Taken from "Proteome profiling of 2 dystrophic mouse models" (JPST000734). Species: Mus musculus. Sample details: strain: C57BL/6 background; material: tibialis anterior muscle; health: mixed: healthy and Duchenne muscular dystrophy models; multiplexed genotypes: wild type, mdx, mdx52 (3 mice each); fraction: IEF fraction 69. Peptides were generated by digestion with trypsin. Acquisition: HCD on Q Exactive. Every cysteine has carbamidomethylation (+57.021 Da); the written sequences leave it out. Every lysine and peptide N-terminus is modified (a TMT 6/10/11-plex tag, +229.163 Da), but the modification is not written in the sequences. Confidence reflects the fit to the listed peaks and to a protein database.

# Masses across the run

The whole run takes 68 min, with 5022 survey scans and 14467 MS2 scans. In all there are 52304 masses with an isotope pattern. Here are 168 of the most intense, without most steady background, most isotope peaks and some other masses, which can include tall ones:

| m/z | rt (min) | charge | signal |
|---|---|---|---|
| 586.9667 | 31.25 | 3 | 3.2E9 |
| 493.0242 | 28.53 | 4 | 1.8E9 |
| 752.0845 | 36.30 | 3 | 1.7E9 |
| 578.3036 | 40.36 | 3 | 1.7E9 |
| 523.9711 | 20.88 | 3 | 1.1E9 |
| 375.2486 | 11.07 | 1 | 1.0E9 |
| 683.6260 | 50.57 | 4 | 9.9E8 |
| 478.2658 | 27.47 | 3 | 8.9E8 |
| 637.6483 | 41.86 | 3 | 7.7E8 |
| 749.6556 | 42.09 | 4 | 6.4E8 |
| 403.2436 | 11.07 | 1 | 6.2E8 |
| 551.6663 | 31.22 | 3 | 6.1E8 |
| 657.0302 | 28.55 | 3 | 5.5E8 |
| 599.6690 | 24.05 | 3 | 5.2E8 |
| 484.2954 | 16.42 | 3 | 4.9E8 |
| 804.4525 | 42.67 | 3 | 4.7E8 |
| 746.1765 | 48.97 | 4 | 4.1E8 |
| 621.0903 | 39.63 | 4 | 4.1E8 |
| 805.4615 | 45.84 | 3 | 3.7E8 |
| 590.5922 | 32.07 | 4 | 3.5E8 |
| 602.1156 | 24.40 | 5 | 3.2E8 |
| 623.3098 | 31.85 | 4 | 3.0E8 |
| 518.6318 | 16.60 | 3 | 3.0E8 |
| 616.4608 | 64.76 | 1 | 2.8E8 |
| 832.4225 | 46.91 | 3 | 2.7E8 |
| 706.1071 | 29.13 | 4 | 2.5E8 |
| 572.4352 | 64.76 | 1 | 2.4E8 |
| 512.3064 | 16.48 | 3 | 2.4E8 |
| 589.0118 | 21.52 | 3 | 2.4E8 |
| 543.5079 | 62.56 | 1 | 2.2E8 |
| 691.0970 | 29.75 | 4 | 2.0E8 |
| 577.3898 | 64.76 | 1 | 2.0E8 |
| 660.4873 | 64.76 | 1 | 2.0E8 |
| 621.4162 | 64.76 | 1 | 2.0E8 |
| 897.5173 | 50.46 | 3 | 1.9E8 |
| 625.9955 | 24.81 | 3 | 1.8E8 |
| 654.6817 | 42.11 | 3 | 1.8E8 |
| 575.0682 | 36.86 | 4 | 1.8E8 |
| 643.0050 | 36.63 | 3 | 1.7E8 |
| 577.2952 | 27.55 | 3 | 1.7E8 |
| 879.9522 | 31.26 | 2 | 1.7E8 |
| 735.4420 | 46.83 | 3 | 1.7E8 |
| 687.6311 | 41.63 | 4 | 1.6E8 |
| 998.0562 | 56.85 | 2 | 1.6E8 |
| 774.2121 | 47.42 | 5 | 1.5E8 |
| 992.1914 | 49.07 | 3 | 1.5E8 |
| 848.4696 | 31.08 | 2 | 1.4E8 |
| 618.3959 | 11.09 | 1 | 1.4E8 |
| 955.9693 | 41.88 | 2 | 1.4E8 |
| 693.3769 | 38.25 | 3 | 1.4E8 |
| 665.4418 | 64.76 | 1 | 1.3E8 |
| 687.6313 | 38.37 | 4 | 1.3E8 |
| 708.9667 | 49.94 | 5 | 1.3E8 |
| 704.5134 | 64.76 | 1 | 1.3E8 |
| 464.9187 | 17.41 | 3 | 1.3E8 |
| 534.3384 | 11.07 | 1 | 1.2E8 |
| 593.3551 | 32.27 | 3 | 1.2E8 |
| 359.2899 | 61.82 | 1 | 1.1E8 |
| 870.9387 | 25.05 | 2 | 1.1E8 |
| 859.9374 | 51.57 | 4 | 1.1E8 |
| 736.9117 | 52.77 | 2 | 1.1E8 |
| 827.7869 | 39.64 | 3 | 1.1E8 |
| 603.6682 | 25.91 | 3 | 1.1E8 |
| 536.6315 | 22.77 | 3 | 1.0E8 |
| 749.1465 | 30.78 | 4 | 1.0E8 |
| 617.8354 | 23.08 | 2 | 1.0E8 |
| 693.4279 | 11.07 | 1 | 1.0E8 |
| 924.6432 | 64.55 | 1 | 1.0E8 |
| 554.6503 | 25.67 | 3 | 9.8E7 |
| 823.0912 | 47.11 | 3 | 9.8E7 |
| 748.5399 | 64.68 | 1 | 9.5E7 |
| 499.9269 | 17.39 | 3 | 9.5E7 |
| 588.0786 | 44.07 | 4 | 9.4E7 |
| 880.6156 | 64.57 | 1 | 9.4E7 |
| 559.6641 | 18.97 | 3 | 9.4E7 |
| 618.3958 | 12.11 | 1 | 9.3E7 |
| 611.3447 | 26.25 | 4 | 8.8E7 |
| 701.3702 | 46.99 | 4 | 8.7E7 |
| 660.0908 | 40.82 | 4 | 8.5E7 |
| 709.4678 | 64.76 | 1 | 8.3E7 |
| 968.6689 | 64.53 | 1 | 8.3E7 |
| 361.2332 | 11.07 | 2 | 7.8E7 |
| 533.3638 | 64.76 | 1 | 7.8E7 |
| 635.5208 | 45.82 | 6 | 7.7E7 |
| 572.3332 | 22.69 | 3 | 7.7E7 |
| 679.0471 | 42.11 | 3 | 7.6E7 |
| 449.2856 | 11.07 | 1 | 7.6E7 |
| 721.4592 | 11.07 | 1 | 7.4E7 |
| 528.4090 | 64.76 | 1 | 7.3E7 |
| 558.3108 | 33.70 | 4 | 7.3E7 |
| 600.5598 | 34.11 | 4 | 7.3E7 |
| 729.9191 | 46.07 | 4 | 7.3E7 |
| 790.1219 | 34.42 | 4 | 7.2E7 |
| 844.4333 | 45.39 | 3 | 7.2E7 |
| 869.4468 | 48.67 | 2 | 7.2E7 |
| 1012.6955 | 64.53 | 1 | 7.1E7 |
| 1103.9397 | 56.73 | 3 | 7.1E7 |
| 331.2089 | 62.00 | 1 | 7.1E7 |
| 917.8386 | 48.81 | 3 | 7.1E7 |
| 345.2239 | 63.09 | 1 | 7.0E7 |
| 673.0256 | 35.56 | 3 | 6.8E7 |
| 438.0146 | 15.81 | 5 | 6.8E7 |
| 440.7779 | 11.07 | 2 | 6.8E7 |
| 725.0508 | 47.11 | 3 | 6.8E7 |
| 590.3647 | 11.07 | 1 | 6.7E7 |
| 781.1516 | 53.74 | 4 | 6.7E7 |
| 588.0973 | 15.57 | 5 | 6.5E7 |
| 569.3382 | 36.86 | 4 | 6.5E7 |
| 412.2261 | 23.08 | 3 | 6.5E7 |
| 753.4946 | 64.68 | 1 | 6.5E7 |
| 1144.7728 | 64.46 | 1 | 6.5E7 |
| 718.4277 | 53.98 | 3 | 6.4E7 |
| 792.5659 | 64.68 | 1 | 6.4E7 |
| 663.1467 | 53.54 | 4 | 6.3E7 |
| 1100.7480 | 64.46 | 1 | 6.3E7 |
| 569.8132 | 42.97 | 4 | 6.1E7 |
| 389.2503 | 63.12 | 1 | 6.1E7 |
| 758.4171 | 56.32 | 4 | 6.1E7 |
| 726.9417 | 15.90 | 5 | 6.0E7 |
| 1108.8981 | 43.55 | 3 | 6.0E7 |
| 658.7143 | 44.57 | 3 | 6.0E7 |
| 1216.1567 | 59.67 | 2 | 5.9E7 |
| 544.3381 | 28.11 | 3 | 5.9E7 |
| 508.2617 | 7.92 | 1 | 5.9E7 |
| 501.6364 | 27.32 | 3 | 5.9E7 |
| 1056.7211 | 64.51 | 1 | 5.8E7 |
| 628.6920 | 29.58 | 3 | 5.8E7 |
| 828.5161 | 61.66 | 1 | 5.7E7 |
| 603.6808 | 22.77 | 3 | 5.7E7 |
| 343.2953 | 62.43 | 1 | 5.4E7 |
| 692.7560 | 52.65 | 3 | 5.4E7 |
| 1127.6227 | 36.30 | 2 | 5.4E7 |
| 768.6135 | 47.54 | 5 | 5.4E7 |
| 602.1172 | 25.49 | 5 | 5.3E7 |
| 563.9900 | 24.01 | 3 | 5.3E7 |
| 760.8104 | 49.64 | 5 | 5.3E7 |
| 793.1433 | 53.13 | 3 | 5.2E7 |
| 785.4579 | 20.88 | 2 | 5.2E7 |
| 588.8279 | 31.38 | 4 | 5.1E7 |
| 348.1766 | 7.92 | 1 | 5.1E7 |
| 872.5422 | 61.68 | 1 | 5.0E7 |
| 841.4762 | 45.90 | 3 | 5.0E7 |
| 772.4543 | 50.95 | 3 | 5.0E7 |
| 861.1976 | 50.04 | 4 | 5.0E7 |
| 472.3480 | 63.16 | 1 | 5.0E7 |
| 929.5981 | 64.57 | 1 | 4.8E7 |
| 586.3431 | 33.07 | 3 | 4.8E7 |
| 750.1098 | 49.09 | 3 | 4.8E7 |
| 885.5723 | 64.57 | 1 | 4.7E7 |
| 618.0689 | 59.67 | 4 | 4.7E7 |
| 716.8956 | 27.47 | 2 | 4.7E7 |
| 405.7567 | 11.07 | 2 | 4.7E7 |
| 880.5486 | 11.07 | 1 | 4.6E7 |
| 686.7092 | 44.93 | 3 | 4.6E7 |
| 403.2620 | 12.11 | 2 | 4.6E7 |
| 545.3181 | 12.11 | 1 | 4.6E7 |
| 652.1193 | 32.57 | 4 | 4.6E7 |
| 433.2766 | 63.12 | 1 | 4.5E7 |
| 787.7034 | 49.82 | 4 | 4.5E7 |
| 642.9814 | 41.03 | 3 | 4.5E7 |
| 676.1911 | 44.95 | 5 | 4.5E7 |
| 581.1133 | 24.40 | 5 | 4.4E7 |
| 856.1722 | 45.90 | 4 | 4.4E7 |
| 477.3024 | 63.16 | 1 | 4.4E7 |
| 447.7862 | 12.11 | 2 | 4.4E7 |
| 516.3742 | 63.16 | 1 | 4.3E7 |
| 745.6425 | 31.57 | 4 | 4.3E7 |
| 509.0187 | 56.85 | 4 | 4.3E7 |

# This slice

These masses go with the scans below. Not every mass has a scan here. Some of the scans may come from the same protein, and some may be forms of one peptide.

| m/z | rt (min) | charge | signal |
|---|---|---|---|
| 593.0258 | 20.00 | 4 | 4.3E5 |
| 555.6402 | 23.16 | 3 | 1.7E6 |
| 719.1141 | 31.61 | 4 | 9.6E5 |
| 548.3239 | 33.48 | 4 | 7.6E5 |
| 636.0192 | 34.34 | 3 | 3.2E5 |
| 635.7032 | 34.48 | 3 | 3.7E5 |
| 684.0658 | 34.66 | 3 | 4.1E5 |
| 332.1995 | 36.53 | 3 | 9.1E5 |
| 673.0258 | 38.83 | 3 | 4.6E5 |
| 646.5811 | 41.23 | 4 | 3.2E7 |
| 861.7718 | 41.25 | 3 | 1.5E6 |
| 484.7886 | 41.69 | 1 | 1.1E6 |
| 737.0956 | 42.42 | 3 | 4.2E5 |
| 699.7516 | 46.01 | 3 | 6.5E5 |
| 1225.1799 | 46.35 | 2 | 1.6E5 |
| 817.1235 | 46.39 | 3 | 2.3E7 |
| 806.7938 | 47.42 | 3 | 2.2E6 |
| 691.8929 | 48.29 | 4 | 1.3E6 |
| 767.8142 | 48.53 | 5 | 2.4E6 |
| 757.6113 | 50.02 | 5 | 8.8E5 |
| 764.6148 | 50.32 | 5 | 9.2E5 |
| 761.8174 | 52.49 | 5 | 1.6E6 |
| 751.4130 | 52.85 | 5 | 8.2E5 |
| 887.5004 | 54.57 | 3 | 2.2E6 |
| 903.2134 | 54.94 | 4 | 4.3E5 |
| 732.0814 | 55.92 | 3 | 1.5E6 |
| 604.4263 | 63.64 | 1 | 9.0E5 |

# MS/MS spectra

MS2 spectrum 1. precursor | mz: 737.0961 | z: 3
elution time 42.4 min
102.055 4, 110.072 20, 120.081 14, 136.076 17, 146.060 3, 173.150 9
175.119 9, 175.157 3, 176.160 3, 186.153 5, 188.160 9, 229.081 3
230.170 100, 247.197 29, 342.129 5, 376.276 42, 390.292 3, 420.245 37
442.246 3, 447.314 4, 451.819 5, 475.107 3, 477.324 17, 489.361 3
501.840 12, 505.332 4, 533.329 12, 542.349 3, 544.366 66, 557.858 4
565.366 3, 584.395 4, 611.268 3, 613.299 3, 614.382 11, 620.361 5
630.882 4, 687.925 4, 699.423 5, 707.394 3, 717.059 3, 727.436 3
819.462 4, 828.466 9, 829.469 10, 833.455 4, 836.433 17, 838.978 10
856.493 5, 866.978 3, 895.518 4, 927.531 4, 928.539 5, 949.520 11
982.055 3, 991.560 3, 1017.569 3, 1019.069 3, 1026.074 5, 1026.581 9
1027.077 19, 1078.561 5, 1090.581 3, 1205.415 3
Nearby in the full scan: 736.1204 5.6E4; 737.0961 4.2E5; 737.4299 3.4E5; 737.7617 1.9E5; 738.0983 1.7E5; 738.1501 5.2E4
Proposed peptide: W(+3.99)LSSEIEETKPAK
Confidence: 90%
Also possible: -
From: NADH dehydrogenase [ubiquinone] 1 alpha subcomplex subunit 9, mitochondrial (Ndufa9, Q9DC69)
Fragment matches: 102.06 -> immonium E, 230.17 -> cleaved tag, 376.28 -> y1, 420.25 -> b1, 447.31 -> y2, 501.84 -> y5^2, 505.33 -> a2, 533.33 -> b2, 544.37 -> y3, 620.36 -> b3, 630.88 -> y7^2, 707.39 -> b4, 833.46 -> b10^2, 836.43 -> b5, 838.98 -> y11^2, 895.52 -> y12^2, 949.52 -> b6, 1078.56 -> b7

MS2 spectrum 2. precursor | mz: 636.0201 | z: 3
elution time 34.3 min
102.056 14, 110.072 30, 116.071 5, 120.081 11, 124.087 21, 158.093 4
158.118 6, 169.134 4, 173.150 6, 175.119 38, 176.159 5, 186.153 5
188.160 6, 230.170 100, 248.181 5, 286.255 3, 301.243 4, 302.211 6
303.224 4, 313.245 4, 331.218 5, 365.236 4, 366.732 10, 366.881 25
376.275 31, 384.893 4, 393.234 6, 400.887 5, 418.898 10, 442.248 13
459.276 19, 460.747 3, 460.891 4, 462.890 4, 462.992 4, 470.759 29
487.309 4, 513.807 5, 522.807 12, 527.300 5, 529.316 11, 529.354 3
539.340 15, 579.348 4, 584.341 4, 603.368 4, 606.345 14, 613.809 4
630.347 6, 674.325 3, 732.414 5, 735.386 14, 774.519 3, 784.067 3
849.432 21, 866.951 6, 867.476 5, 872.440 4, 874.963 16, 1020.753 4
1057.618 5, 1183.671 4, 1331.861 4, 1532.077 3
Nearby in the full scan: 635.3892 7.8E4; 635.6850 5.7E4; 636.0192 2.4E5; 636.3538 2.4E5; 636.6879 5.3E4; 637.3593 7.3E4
Proposed peptide: TQFENPVEEAKR
Confidence: 99%
Also possible: -
From: Membrane-associated guanylate kinase, WW and PDZ domain-containing protein 3 (Magi3, Q9EQJ9)
Fragment matches: 102.06 -> immonium E, 120.08 -> immonium F, 158.09 -> y1-NH3, 175.12 -> y1, 230.17 -> cleaved tag, 302.21 -> y3^2, 303.22 -> a1, 331.22 -> b1, 366.73 -> y4^2, 442.25 -> b2-NH3, 459.28 -> b2, 529.32 -> y7^2, 606.35 -> b3, 630.35 -> precursor-NH3^3, 735.39 -> b4, 849.43 -> b5, 1057.62 -> y7

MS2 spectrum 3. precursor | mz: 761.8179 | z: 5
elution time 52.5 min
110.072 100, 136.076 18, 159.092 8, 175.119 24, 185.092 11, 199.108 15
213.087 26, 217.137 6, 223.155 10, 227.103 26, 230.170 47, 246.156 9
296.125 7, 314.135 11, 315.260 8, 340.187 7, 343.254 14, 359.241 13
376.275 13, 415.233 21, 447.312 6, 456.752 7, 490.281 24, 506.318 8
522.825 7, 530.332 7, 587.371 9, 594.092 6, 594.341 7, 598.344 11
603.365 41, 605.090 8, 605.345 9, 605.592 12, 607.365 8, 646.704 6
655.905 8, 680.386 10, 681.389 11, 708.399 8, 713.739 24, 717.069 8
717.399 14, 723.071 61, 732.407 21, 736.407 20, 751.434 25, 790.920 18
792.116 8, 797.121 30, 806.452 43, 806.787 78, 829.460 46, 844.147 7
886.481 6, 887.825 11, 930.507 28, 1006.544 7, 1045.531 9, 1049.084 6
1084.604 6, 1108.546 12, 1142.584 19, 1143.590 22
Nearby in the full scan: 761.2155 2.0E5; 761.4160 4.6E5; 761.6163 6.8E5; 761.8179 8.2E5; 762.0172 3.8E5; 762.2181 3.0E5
Proposed peptide: LYTEAWDKDKTQIHIMPDTPEIMLAR at M+2
Confidence: 98%
Also possible: -
From: Nebulin (Neb, A0A571BF58)
Fragment matches: 110.07 -> immonium H, 136.08 -> immonium Y, 159.09 -> immonium W, 175.12 -> y1, 185.09 -> int(PD-CO), 199.11 -> int(TP), 213.09 -> int(PD), 227.10 -> int(PE), 230.17 -> cleaved tag, 246.16 -> y2, 296.13 -> int(PDT-H2O), 314.14 -> int(PDT), 315.26 -> a1, 340.19 -> int(PEI), 343.25 -> b1, 359.24 -> y3, 415.23 -> y7^2, 456.75 -> y8-H2O^2, 490.28 -> y4, 506.32 -> b2, 587.37 -> int(KTQ), 603.37 -> y5, 607.37 -> b3, 646.70 -> b10^3, 680.39 -> b11^3, 723.07 -> b12^3, 732.41 -> y6, 736.41 -> b4, 790.92 -> b9^2, 806.45 -> b14^3, 806.79 -> b14^3 isotope, 829.46 -> y7, 844.15 -> b15^3, 887.83 -> b16^3, 930.51 -> y8, 1045.53 -> y9, 1108.55 -> b7, 1142.58 -> y10, 1143.59 -> y10 isotope

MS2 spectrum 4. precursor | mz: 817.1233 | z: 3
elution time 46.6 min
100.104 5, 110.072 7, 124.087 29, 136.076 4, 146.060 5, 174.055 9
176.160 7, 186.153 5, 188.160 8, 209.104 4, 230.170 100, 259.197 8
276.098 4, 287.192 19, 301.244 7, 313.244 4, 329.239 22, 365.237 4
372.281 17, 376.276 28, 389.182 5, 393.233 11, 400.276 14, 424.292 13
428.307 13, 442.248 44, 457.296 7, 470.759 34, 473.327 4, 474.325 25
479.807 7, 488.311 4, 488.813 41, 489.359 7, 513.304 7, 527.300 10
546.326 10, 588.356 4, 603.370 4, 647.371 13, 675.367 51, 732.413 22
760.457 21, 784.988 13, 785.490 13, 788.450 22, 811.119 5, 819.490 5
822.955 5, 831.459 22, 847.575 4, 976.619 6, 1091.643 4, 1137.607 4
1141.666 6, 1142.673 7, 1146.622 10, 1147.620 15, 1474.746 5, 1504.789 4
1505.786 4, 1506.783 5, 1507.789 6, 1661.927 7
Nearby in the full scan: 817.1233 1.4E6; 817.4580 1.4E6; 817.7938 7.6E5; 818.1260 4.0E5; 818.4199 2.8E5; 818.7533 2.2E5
Proposed peptide: GIGW(+31.99)IPSGSLEDEKNK
Confidence: 90%
Also possible: -
From: Nebulin (Neb, A0A571BF58)
Fragment matches: 230.17 -> cleaved tag, 259.20 -> a1, 287.19 -> b1, 372.28 -> a2, 376.28 -> y1, 389.18 -> int(IGW(+31.99)), 400.28 -> b2, 424.29 -> y3^2, 457.30 -> b3, 479.81 -> y4-H2O^2, 488.81 -> y4^2, 546.33 -> y5^2, 647.37 -> a4, 675.37 -> b4, 760.46 -> a5, 788.45 -> b5, 811.12 -> precursor-H2O^3, 831.46 -> y11^2, 847.58 -> y3, 976.62 -> y4, 1091.64 -> y5

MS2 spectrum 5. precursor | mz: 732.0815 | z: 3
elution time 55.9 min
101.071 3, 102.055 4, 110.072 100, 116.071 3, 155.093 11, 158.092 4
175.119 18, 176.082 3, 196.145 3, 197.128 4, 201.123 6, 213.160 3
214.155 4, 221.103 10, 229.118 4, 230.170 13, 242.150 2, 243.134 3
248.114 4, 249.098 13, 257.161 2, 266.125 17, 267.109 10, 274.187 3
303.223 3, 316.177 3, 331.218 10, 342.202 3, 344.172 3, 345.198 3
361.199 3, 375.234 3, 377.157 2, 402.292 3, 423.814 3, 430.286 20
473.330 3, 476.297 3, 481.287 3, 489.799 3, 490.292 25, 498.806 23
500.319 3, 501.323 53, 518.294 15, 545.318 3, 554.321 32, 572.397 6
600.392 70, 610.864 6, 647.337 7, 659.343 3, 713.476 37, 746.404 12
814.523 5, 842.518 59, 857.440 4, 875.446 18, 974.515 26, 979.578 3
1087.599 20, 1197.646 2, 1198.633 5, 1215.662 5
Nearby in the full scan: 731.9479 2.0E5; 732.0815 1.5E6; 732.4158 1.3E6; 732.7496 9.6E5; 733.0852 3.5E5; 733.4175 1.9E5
Proposed peptide: TVAVLEHQLVEVEE(+14.02)TVR
Confidence: 85%
Also possible: -
From: Tripartite motif-containing protein 72 (Trim72, Q1XH17)
Fragment matches: 101.07 -> immonium Q, 102.06 -> immonium E, 110.07 -> immonium H, 158.09 -> y1-NH3, 175.12 -> y1, 201.12 -> int(TV), 213.16 -> int(VL), 214.16 -> int(QL-CO), 229.12 -> int(VE), 230.17 -> cleaved tag, 242.15 -> int(QL), 243.13 -> int(LE), 249.10 -> int(EH-H2O), 257.16 -> y2-NH3, 266.13 -> int(HQ), 267.11 -> int(EH), 274.19 -> y2, 303.22 -> a1, 331.22 -> b1, 342.20 -> int(VLE), 375.23 -> y3, 402.29 -> a2, 430.29 -> b2, 473.33 -> a3, 481.29 -> b7-H2O^2, 490.29 -> b7^2, 501.32 -> b3, 518.29 -> y4, 545.32 -> b8-H2O^2, 554.32 -> b8^2, 572.40 -> a4, 600.39 -> b4, 610.86 -> b9^2, 647.34 -> y5, 713.48 -> b5, 746.40 -> y6, 814.52 -> a6, 842.52 -> b6, 857.44 -> y7-H2O, 875.45 -> y7, 974.52 -> y8, 979.58 -> b7, 1087.60 -> y9, 1197.65 -> y10-H2O, 1198.63 -> y10-NH3, 1215.66 -> y10

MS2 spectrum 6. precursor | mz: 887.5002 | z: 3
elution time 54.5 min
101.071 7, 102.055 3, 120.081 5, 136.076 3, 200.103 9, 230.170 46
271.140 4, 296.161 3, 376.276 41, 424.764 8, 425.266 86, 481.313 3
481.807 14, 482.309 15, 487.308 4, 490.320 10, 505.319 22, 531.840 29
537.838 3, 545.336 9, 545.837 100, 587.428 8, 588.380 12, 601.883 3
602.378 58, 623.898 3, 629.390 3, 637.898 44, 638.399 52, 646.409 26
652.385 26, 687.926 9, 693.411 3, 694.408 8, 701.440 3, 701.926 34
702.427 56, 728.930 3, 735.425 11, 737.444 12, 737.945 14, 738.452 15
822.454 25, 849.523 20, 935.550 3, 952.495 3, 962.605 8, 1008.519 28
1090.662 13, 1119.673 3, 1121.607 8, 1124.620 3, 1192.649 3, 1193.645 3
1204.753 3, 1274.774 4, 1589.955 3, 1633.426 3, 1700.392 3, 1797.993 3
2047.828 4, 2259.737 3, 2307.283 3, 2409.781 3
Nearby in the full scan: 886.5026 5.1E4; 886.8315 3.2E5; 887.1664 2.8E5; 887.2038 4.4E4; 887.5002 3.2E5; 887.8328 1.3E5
Proposed peptide: KFDLQLAQALGESM(+15.99)FEK at M+2
Confidence: 99%
Also possible: -
From: Myosin XVIIIb (Myo18b, E9PV66)
Fragment matches: 101.07 -> immonium Q, 102.06 -> immonium E, 120.08 -> immonium F, 200.10 -> int(AQ), 230.17 -> cleaved tag, 271.14 -> int(AQA), 376.28 -> y1, 425.27 -> b3^2, 481.81 -> b4^2, 482.31 -> b4^2 isotope, 487.31 -> y2-H2O, 505.32 -> y2, 545.84 -> b5^2, 587.43 -> b1, 602.38 -> b6^2, 629.39 -> b7-NH3^2, 637.90 -> b7^2, 638.40 -> b7^2 isotope, 652.39 -> y3, 693.41 -> b8-NH3^2, 701.93 -> b8^2, 702.43 -> b8^2 isotope, 728.93 -> b9-NH3^2, 735.43 -> y4-CH4SO, 737.44 -> b9^2, 737.95 -> b9^2 isotope, 738.45 -> b9^2 2nd isotope, 822.45 -> y5-CH4SO, 849.52 -> b3, 962.61 -> b4, 1008.52 -> y7-CH4SO, 1090.66 -> b5, 1121.61 -> y8-CH4SO

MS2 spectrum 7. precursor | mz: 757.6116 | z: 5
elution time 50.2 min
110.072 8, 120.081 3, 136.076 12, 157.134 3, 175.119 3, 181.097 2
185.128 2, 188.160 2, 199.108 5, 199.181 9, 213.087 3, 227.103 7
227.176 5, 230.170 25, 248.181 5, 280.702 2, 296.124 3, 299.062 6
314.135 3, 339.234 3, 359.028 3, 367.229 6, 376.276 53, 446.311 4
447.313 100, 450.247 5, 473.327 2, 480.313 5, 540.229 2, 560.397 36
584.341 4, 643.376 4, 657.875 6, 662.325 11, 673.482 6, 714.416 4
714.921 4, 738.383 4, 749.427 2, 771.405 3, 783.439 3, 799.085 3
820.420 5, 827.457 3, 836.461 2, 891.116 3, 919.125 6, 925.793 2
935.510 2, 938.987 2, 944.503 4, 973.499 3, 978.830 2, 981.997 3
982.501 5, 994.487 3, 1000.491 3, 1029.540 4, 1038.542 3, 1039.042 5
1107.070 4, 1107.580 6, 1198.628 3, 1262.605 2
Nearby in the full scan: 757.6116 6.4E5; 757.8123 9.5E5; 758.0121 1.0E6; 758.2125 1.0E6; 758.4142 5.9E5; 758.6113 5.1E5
Proposed peptide: HLYTEAW(+15.99)DADKASIHVM(+15.99)PDTPEILLAK
Confidence: 60%
Also possible: -
From: Nebulin (Neb, A0A571BF58), if the peptide is right
Fragment matches: 110.07 -> immonium H, 136.08 -> immonium Y, 157.13 -> int(LA-CO), 181.10 -> int(TP-H2O), 185.13 -> int(LA), 199.11 -> int(TP), 199.18 -> int(IL-CO), 213.09 -> int(PD), 227.10 -> int(PE), 227.18 -> int(IL), 230.17 -> cleaved tag, 280.70 -> y3^2, 296.12 -> int(PDT-H2O), 314.14 -> int(PDT), 339.23 -> a1, 367.23 -> b1, 376.28 -> y1, 447.31 -> y2, 480.31 -> b2, 540.23 -> int(PDTPE), 560.40 -> y3, 643.38 -> b3, 673.48 -> y4, 738.38 -> b15^3, 771.41 -> b16^3, 820.42 -> b17^3, 891.12 -> b19^3, 944.50 -> b6, 982.00 -> b13^2, 982.50 -> b13^2 isotope, 1029.54 -> b14-H2O^2, 1038.54 -> b14^2, 1039.04 -> b14^2 isotope, 1107.07 -> b15^2, 1107.58 -> b15^2 isotope

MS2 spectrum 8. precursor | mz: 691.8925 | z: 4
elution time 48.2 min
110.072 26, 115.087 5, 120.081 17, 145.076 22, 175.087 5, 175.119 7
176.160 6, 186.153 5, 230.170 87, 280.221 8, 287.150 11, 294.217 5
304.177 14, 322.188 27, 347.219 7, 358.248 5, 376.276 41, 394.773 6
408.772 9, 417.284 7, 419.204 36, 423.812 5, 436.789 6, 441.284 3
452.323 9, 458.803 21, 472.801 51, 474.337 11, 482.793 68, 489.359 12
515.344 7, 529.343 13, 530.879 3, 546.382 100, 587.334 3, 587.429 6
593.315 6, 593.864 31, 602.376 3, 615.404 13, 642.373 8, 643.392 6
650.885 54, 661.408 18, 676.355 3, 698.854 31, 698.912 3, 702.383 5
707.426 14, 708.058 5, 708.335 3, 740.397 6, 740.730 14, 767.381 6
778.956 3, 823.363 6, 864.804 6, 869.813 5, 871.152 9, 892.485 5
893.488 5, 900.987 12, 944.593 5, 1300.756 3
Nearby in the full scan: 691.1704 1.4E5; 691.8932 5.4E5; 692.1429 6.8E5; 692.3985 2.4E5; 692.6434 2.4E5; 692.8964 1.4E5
Proposed peptide: KAGTQIENIE(+14.02)EDFRDGLK
Confidence: 70%
Also possible: KAGTQIENIEE(+14.02)DFRDGLK, 15%
The site of the modification is ambiguous.
From: Alpha-actinin-1 (Actn1, Q7TPR4)
Fragment matches (top candidate): 120.08 -> immonium F, 230.17 -> cleaved tag, 294.22 -> b1^2, 304.18 -> int(FR), 358.25 -> b3^2, 376.28 -> y1, 408.77 -> b4^2, 419.20 -> int(DFR), 472.80 -> b5^2, 482.79 -> y6^2, 489.36 -> y2, 529.34 -> b6^2, 546.38 -> y3, 587.43 -> b1, 593.86 -> b7^2, 642.37 -> b8-NH3^2, 643.39 -> y4-H2O, 650.89 -> b8^2, 661.41 -> y4, 676.36 -> y9^2, 698.91 -> b9-NH3^2, 707.43 -> b9^2, 740.40 -> b15^3, 740.73 -> b15^3 isotope, 778.96 -> b10^2, 892.49 -> b12-NH3^2, 900.99 -> b12^2, 944.59 -> b5, 1300.76 -> b8

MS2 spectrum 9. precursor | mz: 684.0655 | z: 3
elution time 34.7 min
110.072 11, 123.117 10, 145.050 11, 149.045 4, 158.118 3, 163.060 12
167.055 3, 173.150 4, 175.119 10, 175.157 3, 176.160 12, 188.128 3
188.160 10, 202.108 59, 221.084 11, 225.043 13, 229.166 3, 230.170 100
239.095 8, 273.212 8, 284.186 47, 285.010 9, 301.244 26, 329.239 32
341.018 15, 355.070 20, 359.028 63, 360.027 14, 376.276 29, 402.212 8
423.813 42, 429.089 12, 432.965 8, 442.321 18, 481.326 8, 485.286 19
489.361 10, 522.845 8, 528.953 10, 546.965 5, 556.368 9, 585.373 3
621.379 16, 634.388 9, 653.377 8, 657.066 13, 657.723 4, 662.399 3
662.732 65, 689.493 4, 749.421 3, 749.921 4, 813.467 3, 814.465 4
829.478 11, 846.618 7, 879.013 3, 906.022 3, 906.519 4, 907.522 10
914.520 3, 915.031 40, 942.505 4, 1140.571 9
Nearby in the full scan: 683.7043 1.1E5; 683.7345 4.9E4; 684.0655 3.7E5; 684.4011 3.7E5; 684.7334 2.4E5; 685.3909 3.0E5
Proposed peptide: VLNQEEM(+15.99)DKIK
Confidence: 99%
Also possible: -
From: Caspase-1 (Casp1, P29452)
Fragment matches: 230.17 -> cleaved tag, 301.24 -> a1, 329.24 -> b1, 376.28 -> y1, 423.81 -> y3^2, 442.32 -> b2, 481.33 -> y4^2, 489.36 -> y2, 556.37 -> b3, 662.73 -> precursor-CH4SO^3, 813.47 -> b5, 846.62 -> y3, 914.52 -> a6, 942.51 -> b6, 1140.57 -> b8-CH4SO

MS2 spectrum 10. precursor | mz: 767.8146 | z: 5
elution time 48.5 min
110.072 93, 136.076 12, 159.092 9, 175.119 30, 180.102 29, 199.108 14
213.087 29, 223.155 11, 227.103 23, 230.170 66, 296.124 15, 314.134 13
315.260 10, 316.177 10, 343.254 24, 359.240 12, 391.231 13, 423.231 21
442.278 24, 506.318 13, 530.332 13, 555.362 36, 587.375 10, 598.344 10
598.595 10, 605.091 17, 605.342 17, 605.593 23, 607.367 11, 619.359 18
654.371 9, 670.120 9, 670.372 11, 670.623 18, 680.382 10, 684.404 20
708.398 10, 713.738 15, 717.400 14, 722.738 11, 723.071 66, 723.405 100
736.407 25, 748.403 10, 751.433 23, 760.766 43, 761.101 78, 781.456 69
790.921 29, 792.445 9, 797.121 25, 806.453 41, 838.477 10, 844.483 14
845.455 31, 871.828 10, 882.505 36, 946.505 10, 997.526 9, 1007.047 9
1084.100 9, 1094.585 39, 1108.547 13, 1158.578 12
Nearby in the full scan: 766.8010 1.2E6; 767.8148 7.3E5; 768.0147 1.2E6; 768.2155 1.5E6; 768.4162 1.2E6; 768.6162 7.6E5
Proposed peptide: LYTEAWDKDKTQIHIM(+15.99)PDTPEIM(+15.99)LAR
Confidence: 99%
Also possible: -
From: Nebulin (Neb, A0A571BF58)
Fragment matches: 110.07 -> immonium H, 136.08 -> immonium Y, 159.09 -> immonium W, 175.12 -> y1, 230.17 -> cleaved tag, 296.12 -> int(PDT-H2O), 314.13 -> int(PDT), 315.26 -> a1, 343.25 -> b1, 359.24 -> y3, 391.23 -> y7-CH4SO^2, 423.23 -> y7^2, 442.28 -> y4-CH4SO, 506.32 -> b2, 555.36 -> y5-CH4SO, 587.38 -> int(KTQ), 607.37 -> b3, 619.36 -> y5, 680.38 -> b11^3, 684.40 -> y6-CH4SO, 723.07 -> b12^3, 723.41 -> b12^3 isotope, 736.41 -> b4, 748.40 -> y6, 760.77 -> b13^3, 761.10 -> b13^3 isotope, 781.46 -> y7-CH4SO, 790.92 -> b9^2, 806.45 -> b14^3, 845.46 -> y7, 882.51 -> y8-CH4SO, 946.51 -> y8, 997.53 -> b19^3, 1084.10 -> b12^2, 1094.59 -> y10-CH4SO, 1108.55 -> b7, 1158.58 -> y10

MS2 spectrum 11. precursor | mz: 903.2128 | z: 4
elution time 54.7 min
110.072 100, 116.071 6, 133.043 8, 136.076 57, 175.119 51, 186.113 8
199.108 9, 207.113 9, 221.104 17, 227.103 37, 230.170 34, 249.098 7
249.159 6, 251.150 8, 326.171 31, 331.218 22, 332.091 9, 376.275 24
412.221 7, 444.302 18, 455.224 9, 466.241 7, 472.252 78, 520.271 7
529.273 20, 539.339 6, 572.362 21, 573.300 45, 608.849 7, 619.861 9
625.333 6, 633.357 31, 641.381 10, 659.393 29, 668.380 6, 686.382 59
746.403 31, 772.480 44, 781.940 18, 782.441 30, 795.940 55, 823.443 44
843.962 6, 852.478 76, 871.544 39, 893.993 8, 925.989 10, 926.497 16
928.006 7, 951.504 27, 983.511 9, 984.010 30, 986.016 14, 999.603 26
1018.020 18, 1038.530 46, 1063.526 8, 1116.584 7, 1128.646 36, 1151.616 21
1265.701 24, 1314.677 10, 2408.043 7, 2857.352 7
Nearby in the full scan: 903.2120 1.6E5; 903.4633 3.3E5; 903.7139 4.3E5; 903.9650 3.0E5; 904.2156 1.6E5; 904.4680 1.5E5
Proposed peptide: TIQSLVQEHPEVIM(+15.99)DCVAYLSQHLTPAER
Confidence: 99%
Also possible: -
From: Acetyl-CoA carboxylase 2 (Acacb, E9Q4Z2)
Fragment matches: 110.07 -> immonium H, 133.04 -> immonium C(cam), 136.08 -> immonium Y, 175.12 -> y1, 199.11 -> int(TP), 227.10 -> int(PE), 230.17 -> cleaved tag, 251.15 -> int(HL), 326.17 -> int(PEV), 331.22 -> b1, 412.22 -> y7^2, 444.30 -> b2, 455.22 -> y4-NH3, 466.24 -> int(LSQH), 472.25 -> y4, 572.36 -> b3, 573.30 -> y5, 633.36 -> b9^2, 641.38 -> b4-H2O, 659.39 -> b4, 686.38 -> y6, 746.40 -> b11^2, 772.48 -> b5, 795.94 -> b12^2, 823.44 -> y7, 843.96 -> b13-NH3^2, 852.48 -> b13^2, 871.54 -> b6, 925.99 -> b14^2, 926.50 -> b14^2 isotope, 951.50 -> y8, 983.51 -> b15^2, 999.60 -> b7, 1038.53 -> y9, 1063.53 -> b16^2, 1128.65 -> b8, 1151.62 -> y10, 1265.70 -> b9, 1314.68 -> y11

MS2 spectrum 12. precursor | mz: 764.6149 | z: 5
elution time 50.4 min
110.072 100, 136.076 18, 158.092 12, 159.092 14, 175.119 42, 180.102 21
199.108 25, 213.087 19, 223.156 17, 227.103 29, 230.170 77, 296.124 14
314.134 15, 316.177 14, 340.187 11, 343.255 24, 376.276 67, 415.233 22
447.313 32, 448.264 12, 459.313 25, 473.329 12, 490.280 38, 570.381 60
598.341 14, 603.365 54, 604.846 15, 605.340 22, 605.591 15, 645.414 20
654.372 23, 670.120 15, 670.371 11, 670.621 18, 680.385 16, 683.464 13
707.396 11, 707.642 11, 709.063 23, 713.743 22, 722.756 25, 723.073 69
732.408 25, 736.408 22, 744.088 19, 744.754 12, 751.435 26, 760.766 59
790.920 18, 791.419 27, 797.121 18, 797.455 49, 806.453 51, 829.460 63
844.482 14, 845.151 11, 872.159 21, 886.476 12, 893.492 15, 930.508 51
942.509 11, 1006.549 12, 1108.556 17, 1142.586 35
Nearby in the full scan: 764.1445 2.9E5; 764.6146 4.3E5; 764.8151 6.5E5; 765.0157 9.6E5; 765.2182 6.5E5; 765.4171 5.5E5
Against scan 10, this peptide measures about 16.00 Da lighter. The peaks in common include scan 10's b4, b7, b9^2, b11^3, b12^3, b13^3, b14^3 and y1. Shifted by that mass, divided by the ion's charge: scan 10's y5 to 603.37, y6 to 732.41, y7 to 829.46, y7^2 to 415.23, y8 to 930.51.
Proposed peptide: LYTEAWDKDKTQIHIM(+15.99)PDTPEIMLAR
Confidence: 99%
Also possible: -
From: Nebulin (Neb, A0A571BF58)
Fragment matches: 110.07 -> immonium H, 136.08 -> immonium Y, 158.09 -> y1-NH3, 159.09 -> immonium W, 175.12 -> y1, 199.11 -> int(TP), 213.09 -> int(PD), 227.10 -> int(PE), 230.17 -> cleaved tag, 296.12 -> int(PDT-H2O), 314.13 -> int(PDT), 340.19 -> int(PEI), 343.26 -> b1, 415.23 -> y7^2, 459.31 -> int(KT), 490.28 -> y4, 603.37 -> y5, 680.39 -> b11^3, 723.07 -> b12^3, 732.41 -> y6, 736.41 -> b4, 760.77 -> b13^3, 790.92 -> b9^2, 791.42 -> b9^2 isotope, 806.45 -> b14^3, 829.46 -> y7, 930.51 -> y8, 1108.56 -> b7, 1142.59 -> y10

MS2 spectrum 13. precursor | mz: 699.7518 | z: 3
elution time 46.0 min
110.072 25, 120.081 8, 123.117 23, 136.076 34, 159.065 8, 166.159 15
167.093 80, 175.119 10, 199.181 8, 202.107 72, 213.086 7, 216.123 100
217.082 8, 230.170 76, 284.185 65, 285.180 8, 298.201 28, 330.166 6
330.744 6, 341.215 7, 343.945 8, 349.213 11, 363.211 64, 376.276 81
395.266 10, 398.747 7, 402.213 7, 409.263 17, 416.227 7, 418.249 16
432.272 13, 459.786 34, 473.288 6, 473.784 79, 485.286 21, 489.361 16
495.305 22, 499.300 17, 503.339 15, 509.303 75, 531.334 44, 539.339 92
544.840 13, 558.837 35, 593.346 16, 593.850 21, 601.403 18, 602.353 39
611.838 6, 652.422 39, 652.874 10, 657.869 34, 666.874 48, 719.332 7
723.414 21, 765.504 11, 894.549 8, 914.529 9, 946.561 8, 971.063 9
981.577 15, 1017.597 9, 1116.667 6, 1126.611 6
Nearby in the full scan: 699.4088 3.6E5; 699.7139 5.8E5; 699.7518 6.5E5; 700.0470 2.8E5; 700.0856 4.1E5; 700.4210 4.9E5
Proposed peptide: KTQ(+0.98)EAVSELIYK
Confidence: 95%
Also possible: -
From: Nebulin (Neb, A0A571BF58)
Fragment matches: 136.08 -> immonium Y, 217.08 -> int(SE), 230.17 -> cleaved tag, 330.17 -> int(SEL), 376.28 -> y1, 409.26 -> b3^2, 473.78 -> b4^2, 509.30 -> b5^2, 539.34 -> y2, 558.84 -> b6^2, 593.35 -> b7-H2O^2, 593.85 -> b7-H2O^2 isotope, 602.35 -> b7^2, 652.42 -> y3, 657.87 -> b8-H2O^2, 666.87 -> b8^2, 723.41 -> b9^2, 765.50 -> y4, 894.55 -> y5, 946.56 -> b4, 981.58 -> y6, 1017.60 -> b5, 1116.67 -> b6

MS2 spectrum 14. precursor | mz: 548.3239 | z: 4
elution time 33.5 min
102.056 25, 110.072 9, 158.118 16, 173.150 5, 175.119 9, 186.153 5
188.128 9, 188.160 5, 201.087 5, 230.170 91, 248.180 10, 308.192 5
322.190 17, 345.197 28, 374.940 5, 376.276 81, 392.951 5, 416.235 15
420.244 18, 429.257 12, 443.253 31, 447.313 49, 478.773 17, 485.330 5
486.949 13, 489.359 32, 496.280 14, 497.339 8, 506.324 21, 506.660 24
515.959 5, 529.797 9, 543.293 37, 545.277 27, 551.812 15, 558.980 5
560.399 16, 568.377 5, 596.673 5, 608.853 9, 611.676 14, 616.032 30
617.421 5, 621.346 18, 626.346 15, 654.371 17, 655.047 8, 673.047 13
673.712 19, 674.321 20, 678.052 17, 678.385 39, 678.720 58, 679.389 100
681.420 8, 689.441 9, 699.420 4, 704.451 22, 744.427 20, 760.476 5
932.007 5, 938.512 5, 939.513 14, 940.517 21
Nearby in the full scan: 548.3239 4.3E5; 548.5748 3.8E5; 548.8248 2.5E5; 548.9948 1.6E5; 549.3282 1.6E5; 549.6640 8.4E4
Proposed peptide: DAEEAKRVESQLK
Confidence: 99%
Also possible: -
From: Aspartate aminotransferase, mitochondrial (Got2, P05202)
Fragment matches: 102.06 -> immonium E, 230.17 -> cleaved tag, 345.20 -> b1, 376.28 -> y1, 416.24 -> b2, 420.24 -> b7^3, 489.36 -> y2, 496.28 -> b9^3, 506.32 -> y9^3, 506.66 -> y9^3 isotope, 543.29 -> b6-NH3^2, 545.28 -> b3, 551.81 -> b6^2, 616.03 -> y12^3, 617.42 -> y3, 621.35 -> b7-NH3^2, 674.32 -> b4, 704.45 -> y4

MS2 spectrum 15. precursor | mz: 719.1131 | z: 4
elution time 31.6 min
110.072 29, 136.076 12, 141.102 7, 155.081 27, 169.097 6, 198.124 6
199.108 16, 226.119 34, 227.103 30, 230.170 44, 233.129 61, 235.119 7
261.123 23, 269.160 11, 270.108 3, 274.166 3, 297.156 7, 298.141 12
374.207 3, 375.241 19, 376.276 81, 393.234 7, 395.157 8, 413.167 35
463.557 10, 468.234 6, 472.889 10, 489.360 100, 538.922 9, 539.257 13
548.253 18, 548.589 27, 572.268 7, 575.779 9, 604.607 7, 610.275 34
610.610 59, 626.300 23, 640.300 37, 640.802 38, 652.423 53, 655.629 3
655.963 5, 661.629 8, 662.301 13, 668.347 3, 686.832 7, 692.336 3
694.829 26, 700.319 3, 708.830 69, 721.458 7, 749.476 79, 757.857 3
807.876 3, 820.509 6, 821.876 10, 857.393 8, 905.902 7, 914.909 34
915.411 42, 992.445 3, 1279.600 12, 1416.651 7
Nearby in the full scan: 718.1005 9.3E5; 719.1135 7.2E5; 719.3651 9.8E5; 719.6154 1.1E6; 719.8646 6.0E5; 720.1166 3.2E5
Proposed peptide: YCRPESQEHPEADPGAAPYLK
Confidence: 99%
Also possible: -
From: a variant or close relative of Signal transducer and activator of transcription 3 (Stat3, P42227)
Fragment matches: 110.07 -> immonium H, 136.08 -> immonium Y, 141.10 -> int(AP-CO), 155.08 -> int(PG), 169.10 -> int(AP), 199.11 -> int(PE-CO), 226.12 -> int(PGA), 227.10 -> int(PE), 230.17 -> cleaved tag, 233.13 -> int(PY-CO), 235.12 -> int(HP), 261.12 -> int(PY), 270.11 -> int(DPG), 297.16 -> int(PGAA), 298.14 -> int(PEA), 374.21 -> int(PYL), 375.24 -> y4^2, 376.28 -> y1, 393.23 -> b1, 413.17 -> int(PEAD), 468.23 -> b5^2, 472.89 -> b9^3, 489.36 -> y2, 548.25 -> b11^3, 548.59 -> b11^3 isotope, 575.78 -> b7^2, 610.28 -> b13^3, 610.61 -> b13^3 isotope, 640.30 -> b8^2, 640.80 -> b8^2 isotope, 652.42 -> y3, 661.63 -> b15^3, 692.34 -> b3-NH3, 700.32 -> b9-NH3^2, 708.83 -> b9^2, 749.48 -> y4, 820.51 -> y5, 821.88 -> b11^2, 857.39 -> b12^2, 905.90 -> b13-H2O^2, 914.91 -> b13^2, 915.41 -> b13^2 isotope, 1279.60 -> b8, 1416.65 -> b9

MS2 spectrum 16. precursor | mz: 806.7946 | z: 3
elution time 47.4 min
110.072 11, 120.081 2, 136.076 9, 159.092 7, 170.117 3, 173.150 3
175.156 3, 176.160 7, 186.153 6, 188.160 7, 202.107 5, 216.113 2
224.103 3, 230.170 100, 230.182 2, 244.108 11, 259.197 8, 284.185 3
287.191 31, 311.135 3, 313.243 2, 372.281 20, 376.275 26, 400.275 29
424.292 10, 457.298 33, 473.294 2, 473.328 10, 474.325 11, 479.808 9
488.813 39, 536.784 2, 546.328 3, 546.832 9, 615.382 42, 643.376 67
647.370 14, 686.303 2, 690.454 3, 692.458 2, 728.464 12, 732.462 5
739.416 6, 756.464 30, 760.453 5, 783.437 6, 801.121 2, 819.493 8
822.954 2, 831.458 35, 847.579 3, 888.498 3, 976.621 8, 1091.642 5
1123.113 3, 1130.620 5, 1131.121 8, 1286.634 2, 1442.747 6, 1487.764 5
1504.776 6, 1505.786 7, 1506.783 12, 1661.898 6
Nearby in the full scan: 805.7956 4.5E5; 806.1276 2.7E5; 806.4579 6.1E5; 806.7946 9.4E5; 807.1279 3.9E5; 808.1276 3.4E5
Proposed peptide: GIGWIPSGSLEDEKNK at M+1
Confidence: 99%
Also possible: -
From: Nebulin (Neb, A0A571BF58)
Fragment matches: 159.09 -> immonium W, 216.11 -> int(GW-CO), 230.17 -> cleaved tag, 244.11 -> int(GW), 259.20 -> a1, 287.19 -> b1, 372.28 -> a2, 376.28 -> y1, 400.28 -> b2, 424.29 -> y3^2, 457.30 -> b3, 473.29 -> y2-NH3, 479.81 -> y4-H2O^2, 488.81 -> y4^2, 546.33 -> y5^2, 546.83 -> y5^2 isotope, 615.38 -> a4, 643.38 -> b4, 728.46 -> a5, 739.42 -> y9^2, 756.46 -> b5, 822.95 -> y11-NH3^2, 831.46 -> y11^2, 847.58 -> y3, 976.62 -> y4, 1091.64 -> y5, 1661.90 -> y11

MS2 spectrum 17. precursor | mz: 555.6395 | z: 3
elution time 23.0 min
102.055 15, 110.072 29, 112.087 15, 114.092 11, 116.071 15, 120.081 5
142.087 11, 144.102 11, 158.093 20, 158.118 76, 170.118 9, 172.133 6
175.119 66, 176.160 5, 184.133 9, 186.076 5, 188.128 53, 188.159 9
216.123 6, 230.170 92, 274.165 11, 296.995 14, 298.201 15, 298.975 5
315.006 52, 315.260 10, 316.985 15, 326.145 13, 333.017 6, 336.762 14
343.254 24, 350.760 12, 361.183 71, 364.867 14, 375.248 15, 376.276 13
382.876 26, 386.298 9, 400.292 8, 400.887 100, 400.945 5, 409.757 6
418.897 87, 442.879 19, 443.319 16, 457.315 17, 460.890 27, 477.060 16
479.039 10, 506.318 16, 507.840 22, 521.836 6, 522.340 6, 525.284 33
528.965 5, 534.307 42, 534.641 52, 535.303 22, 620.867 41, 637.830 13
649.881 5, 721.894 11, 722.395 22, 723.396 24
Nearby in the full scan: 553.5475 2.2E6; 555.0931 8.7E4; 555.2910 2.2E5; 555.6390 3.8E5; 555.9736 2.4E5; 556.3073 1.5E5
Proposed peptide: LKVNEM(+15.99)DGER
Confidence: 99%
Also possible: -
From: Liprin-beta-1 (Ppfibp1, Q8C8U0)
Fragment matches: 102.06 -> immonium E, 112.09 -> immonium R-NH3, 158.09 -> y1-NH3, 175.12 -> y1, 230.17 -> cleaved tag, 315.26 -> a1, 343.25 -> b1, 350.76 -> b2^2, 361.18 -> y3, 400.29 -> b3^2, 457.32 -> b4^2, 521.84 -> b5^2, 522.34 -> b5^2 isotope, 534.31 -> precursor-CH4SO^3, 534.64 -> precursor-CH4SO^3 isotope

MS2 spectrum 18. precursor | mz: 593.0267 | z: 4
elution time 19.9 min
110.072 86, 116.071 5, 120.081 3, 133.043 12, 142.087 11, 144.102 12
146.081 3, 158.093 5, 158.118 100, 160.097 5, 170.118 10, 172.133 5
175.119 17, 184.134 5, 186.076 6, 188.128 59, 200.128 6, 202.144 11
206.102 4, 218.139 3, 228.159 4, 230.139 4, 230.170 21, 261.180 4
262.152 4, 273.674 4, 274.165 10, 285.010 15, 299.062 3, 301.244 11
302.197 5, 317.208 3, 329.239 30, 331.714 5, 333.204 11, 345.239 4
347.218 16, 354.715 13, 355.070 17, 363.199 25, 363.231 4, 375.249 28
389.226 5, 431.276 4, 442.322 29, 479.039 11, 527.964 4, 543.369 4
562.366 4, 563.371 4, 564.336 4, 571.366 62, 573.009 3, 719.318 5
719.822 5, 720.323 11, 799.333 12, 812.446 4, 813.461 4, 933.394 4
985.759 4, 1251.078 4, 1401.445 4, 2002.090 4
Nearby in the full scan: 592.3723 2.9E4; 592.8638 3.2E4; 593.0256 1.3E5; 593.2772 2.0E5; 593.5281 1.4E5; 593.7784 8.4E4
Proposed peptide: VIEHCSNFREENM(+15.99)DTSR
Confidence: 90%
Also possible: -
From: Protein zer-1 homolog (Zer1, Q80ZJ6)
Fragment matches: 110.07 -> immonium H, 120.08 -> immonium F, 133.04 -> immonium C(cam), 158.09 -> y1-NH3, 175.12 -> y1, 230.17 -> cleaved tag, 262.15 -> y2, 301.24 -> a1, 329.24 -> b1, 354.72 -> b4^2, 363.20 -> y3, 442.32 -> b2, 543.37 -> a3, 571.37 -> b3, 933.39 -> y8-CH4SO

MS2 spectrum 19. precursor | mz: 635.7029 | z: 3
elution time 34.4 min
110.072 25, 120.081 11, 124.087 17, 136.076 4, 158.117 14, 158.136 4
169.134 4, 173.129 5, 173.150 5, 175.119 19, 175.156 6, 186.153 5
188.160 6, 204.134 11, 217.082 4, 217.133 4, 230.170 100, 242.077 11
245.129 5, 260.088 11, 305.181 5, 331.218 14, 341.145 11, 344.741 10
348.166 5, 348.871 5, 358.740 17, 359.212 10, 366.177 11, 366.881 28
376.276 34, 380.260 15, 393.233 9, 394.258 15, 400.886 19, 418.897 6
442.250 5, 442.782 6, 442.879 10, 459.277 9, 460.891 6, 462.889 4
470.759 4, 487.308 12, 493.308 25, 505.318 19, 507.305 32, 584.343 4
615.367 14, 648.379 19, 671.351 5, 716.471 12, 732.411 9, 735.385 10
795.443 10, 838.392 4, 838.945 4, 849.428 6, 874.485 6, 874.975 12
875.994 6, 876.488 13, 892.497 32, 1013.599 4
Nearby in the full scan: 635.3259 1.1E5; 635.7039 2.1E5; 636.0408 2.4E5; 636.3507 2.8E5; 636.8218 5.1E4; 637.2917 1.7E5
Proposed peptide: EKAPEPFE(+14.02)EK
Confidence: 90%
Also possible: -
From: Large ribosomal subunit protein uL2m (Mrpl2, Q9D773)
Fragment matches: 120.08 -> immonium F, 230.17 -> cleaved tag, 331.22 -> a1, 358.74 -> b2^2, 359.21 -> b1, 376.28 -> y1, 394.26 -> b3^2, 442.78 -> b4^2, 487.31 -> y2-H2O, 505.32 -> y2, 507.31 -> b5^2, 648.38 -> y3, 716.47 -> b2, 795.44 -> y4, 874.49 -> y5-H2O, 892.50 -> y5, 1013.60 -> b5

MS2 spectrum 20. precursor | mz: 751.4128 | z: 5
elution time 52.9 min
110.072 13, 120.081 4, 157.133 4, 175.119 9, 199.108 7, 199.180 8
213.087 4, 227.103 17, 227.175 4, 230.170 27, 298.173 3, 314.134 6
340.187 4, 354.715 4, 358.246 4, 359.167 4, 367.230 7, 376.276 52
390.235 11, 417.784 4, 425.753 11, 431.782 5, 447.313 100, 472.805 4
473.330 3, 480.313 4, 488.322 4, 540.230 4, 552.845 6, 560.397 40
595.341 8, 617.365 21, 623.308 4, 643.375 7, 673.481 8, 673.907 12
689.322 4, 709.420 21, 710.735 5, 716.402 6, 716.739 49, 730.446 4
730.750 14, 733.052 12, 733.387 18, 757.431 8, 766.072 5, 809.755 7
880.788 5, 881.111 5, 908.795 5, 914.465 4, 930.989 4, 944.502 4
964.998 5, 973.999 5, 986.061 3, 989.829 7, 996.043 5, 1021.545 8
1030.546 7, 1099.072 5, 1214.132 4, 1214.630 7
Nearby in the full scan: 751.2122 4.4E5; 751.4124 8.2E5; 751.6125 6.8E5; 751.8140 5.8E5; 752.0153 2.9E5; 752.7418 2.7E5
Proposed peptide: HLYTEAWDADKASIHVMPDTPEILLAK at M+1
Confidence: 99%
Also possible: -
From: Nebulin (Neb, A0A571BF58)
Fragment matches: 110.07 -> immonium H, 199.11 -> int(TP), 199.18 -> int(IL-CO), 213.09 -> int(PD), 227.10 -> int(PE), 227.18 -> int(IL), 230.17 -> cleaved tag, 314.13 -> int(PDT), 340.19 -> int(PEI), 367.23 -> b1, 376.28 -> y1, 447.31 -> y2, 480.31 -> b2, 540.23 -> int(PDTPE), 560.40 -> y3, 623.31 -> b8^2, 643.38 -> b3, 673.48 -> y4, 733.05 -> b15^3, 733.39 -> b15^3 isotope, 766.07 -> b16^3, 809.76 -> b17^3, 944.50 -> b6, 965.00 -> b13-H2O^2, 974.00 -> b13^2, 1021.55 -> b14-H2O^2, 1030.55 -> b14^2, 1099.07 -> b15^2, 1214.13 -> b17^2, 1214.63 -> b17^2 isotope

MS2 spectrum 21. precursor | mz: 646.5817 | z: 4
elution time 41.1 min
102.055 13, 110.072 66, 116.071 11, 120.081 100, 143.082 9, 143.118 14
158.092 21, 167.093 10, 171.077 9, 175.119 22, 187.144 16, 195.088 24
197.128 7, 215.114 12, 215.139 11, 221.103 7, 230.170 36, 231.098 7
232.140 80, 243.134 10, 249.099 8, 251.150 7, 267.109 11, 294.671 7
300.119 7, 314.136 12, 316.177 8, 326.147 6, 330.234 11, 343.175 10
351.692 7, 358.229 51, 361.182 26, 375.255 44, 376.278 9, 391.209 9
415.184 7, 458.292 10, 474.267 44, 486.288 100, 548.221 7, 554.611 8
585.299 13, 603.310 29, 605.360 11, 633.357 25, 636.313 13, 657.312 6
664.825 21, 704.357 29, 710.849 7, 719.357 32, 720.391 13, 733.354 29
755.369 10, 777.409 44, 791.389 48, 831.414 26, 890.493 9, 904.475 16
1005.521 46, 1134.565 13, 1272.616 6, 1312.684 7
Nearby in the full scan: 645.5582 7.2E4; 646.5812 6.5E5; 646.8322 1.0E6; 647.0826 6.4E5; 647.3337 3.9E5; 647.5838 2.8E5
Proposed peptide: QQFSGIDEHGHLTISTELEGR
Confidence: 99%
Also possible: -
From: Nidogen-1 (Nid1, P10493)
Fragment matches: 102.06 -> immonium E, 110.07 -> immonium H, 120.08 -> immonium F, 158.09 -> y1-NH3, 167.09 -> int(HG-CO), 175.12 -> y1, 187.14 -> int(LT-CO), 195.09 -> int(HG), 197.13 -> int(LT-H2O), 215.11 -> y2-NH3, 215.14 -> int(LT), 230.17 -> cleaved tag, 231.10 -> int(TE), 232.14 -> y2, 243.13 -> int(EL), 249.10 -> int(EH-H2O), 251.15 -> int(HL), 267.11 -> int(EH), 330.23 -> a1, 343.18 -> y3-H2O, 358.23 -> b1, 361.18 -> y3, 415.18 -> int(GIDE), 458.29 -> a2, 474.27 -> y4, 486.29 -> b2, 585.30 -> y5-H2O, 603.31 -> y5, 605.36 -> a3, 633.36 -> b3, 636.31 -> b9^2, 664.83 -> b10^2, 704.36 -> y6, 720.39 -> b4, 733.35 -> b11^2, 777.41 -> b5, 791.39 -> y7, 831.41 -> b13-H2O^2, 890.49 -> b6, 904.48 -> y8, 1005.52 -> b7, 1134.57 -> b8, 1312.68 -> y12

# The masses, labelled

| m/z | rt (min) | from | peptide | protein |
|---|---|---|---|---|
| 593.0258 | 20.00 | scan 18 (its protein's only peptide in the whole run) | VIEHCSNFREENM(+15.99)DTSR | Zer1 (rests on one peptide) |
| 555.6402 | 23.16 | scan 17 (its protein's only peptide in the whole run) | LKVNEM(+15.99)DGER | Ppfibp1 (rests on one peptide) |
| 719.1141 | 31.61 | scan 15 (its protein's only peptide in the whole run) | YCRPESQEHPEADPGAAPYLK | a variant or close relative of Stat3 (rests on one peptide) |
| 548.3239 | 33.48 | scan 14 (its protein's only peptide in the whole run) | DAEEAKRVESQLK | Got2 (rests on one peptide) |
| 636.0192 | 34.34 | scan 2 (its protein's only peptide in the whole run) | TQFENPVEEAKR | Magi3 (rests on one peptide) |
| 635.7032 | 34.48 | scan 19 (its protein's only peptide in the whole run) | EKAPEPFE(+14.02)EK | Mrpl2 (rests on one peptide) |
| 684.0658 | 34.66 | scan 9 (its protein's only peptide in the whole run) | VLNQEEM(+15.99)DKIK | Casp1 (rests on one peptide) |
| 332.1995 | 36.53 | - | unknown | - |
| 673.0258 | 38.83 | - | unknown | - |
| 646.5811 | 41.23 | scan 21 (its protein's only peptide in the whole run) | QQFSGIDEHGHLTISTELEGR | Nid1 (rests on one peptide) |
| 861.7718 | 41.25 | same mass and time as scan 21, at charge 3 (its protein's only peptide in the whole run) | QQFSGIDEHGHLTISTELEGR | Nid1 (rests on one peptide) |
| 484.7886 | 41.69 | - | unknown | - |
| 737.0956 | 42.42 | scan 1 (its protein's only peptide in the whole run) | W(+3.99)LSSEIEETKPAK | Ndufa9 (rests on one peptide) |
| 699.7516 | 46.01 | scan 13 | KTQ(+0.98)EAVSELIYK | Neb |
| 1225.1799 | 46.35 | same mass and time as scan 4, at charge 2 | GIGW(+31.99)IPSGSLEDEKNK | Neb |
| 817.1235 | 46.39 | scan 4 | GIGW(+31.99)IPSGSLEDEKNK | Neb |
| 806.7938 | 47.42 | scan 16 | GIGWIPSGSLEDEKNK at M+1 | Neb |
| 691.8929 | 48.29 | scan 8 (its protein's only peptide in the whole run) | KAGTQIENIE(+14.02)EDFRDGLK (site uncertain) | Actn1 (rests on one peptide) |
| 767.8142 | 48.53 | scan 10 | LYTEAWDKDKTQIHIM(+15.99)PDTPEIM(+15.99)LAR | Neb |
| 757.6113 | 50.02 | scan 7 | HLYTEAW(+15.99)DADKASIHVM(+15.99)PDTPEILLAK (uncertain) | Neb, if the peptide is right |
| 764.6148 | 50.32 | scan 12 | LYTEAWDKDKTQIHIM(+15.99)PDTPEIMLAR | Neb |
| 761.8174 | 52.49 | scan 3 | LYTEAWDKDKTQIHIMPDTPEIMLAR at M+2 | Neb |
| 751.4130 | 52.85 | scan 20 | HLYTEAWDADKASIHVMPDTPEILLAK at M+1 | Neb |
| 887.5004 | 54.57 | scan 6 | KFDLQLAQALGESM(+15.99)FEK at M+2 | Myo18b |
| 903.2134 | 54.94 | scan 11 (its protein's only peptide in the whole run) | TIQSLVQEHPEVIM(+15.99)DCVAYLSQHLTPAER | Acacb (rests on one peptide) |
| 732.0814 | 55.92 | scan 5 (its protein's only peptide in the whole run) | TVAVLEHQLVEVEE(+14.02)TVR | Trim72 (rests on one peptide) |
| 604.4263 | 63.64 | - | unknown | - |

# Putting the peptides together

- Scans 3, 4, 10, 12, 13, 16 and 20: 4 peptides of Nebulin (Neb, A0A571BF58). These scans cover residues 2659-2674, 2960-2985, 3931-3957 and 5770-5781 of its 7523 residues. Scan 7 may belong here too.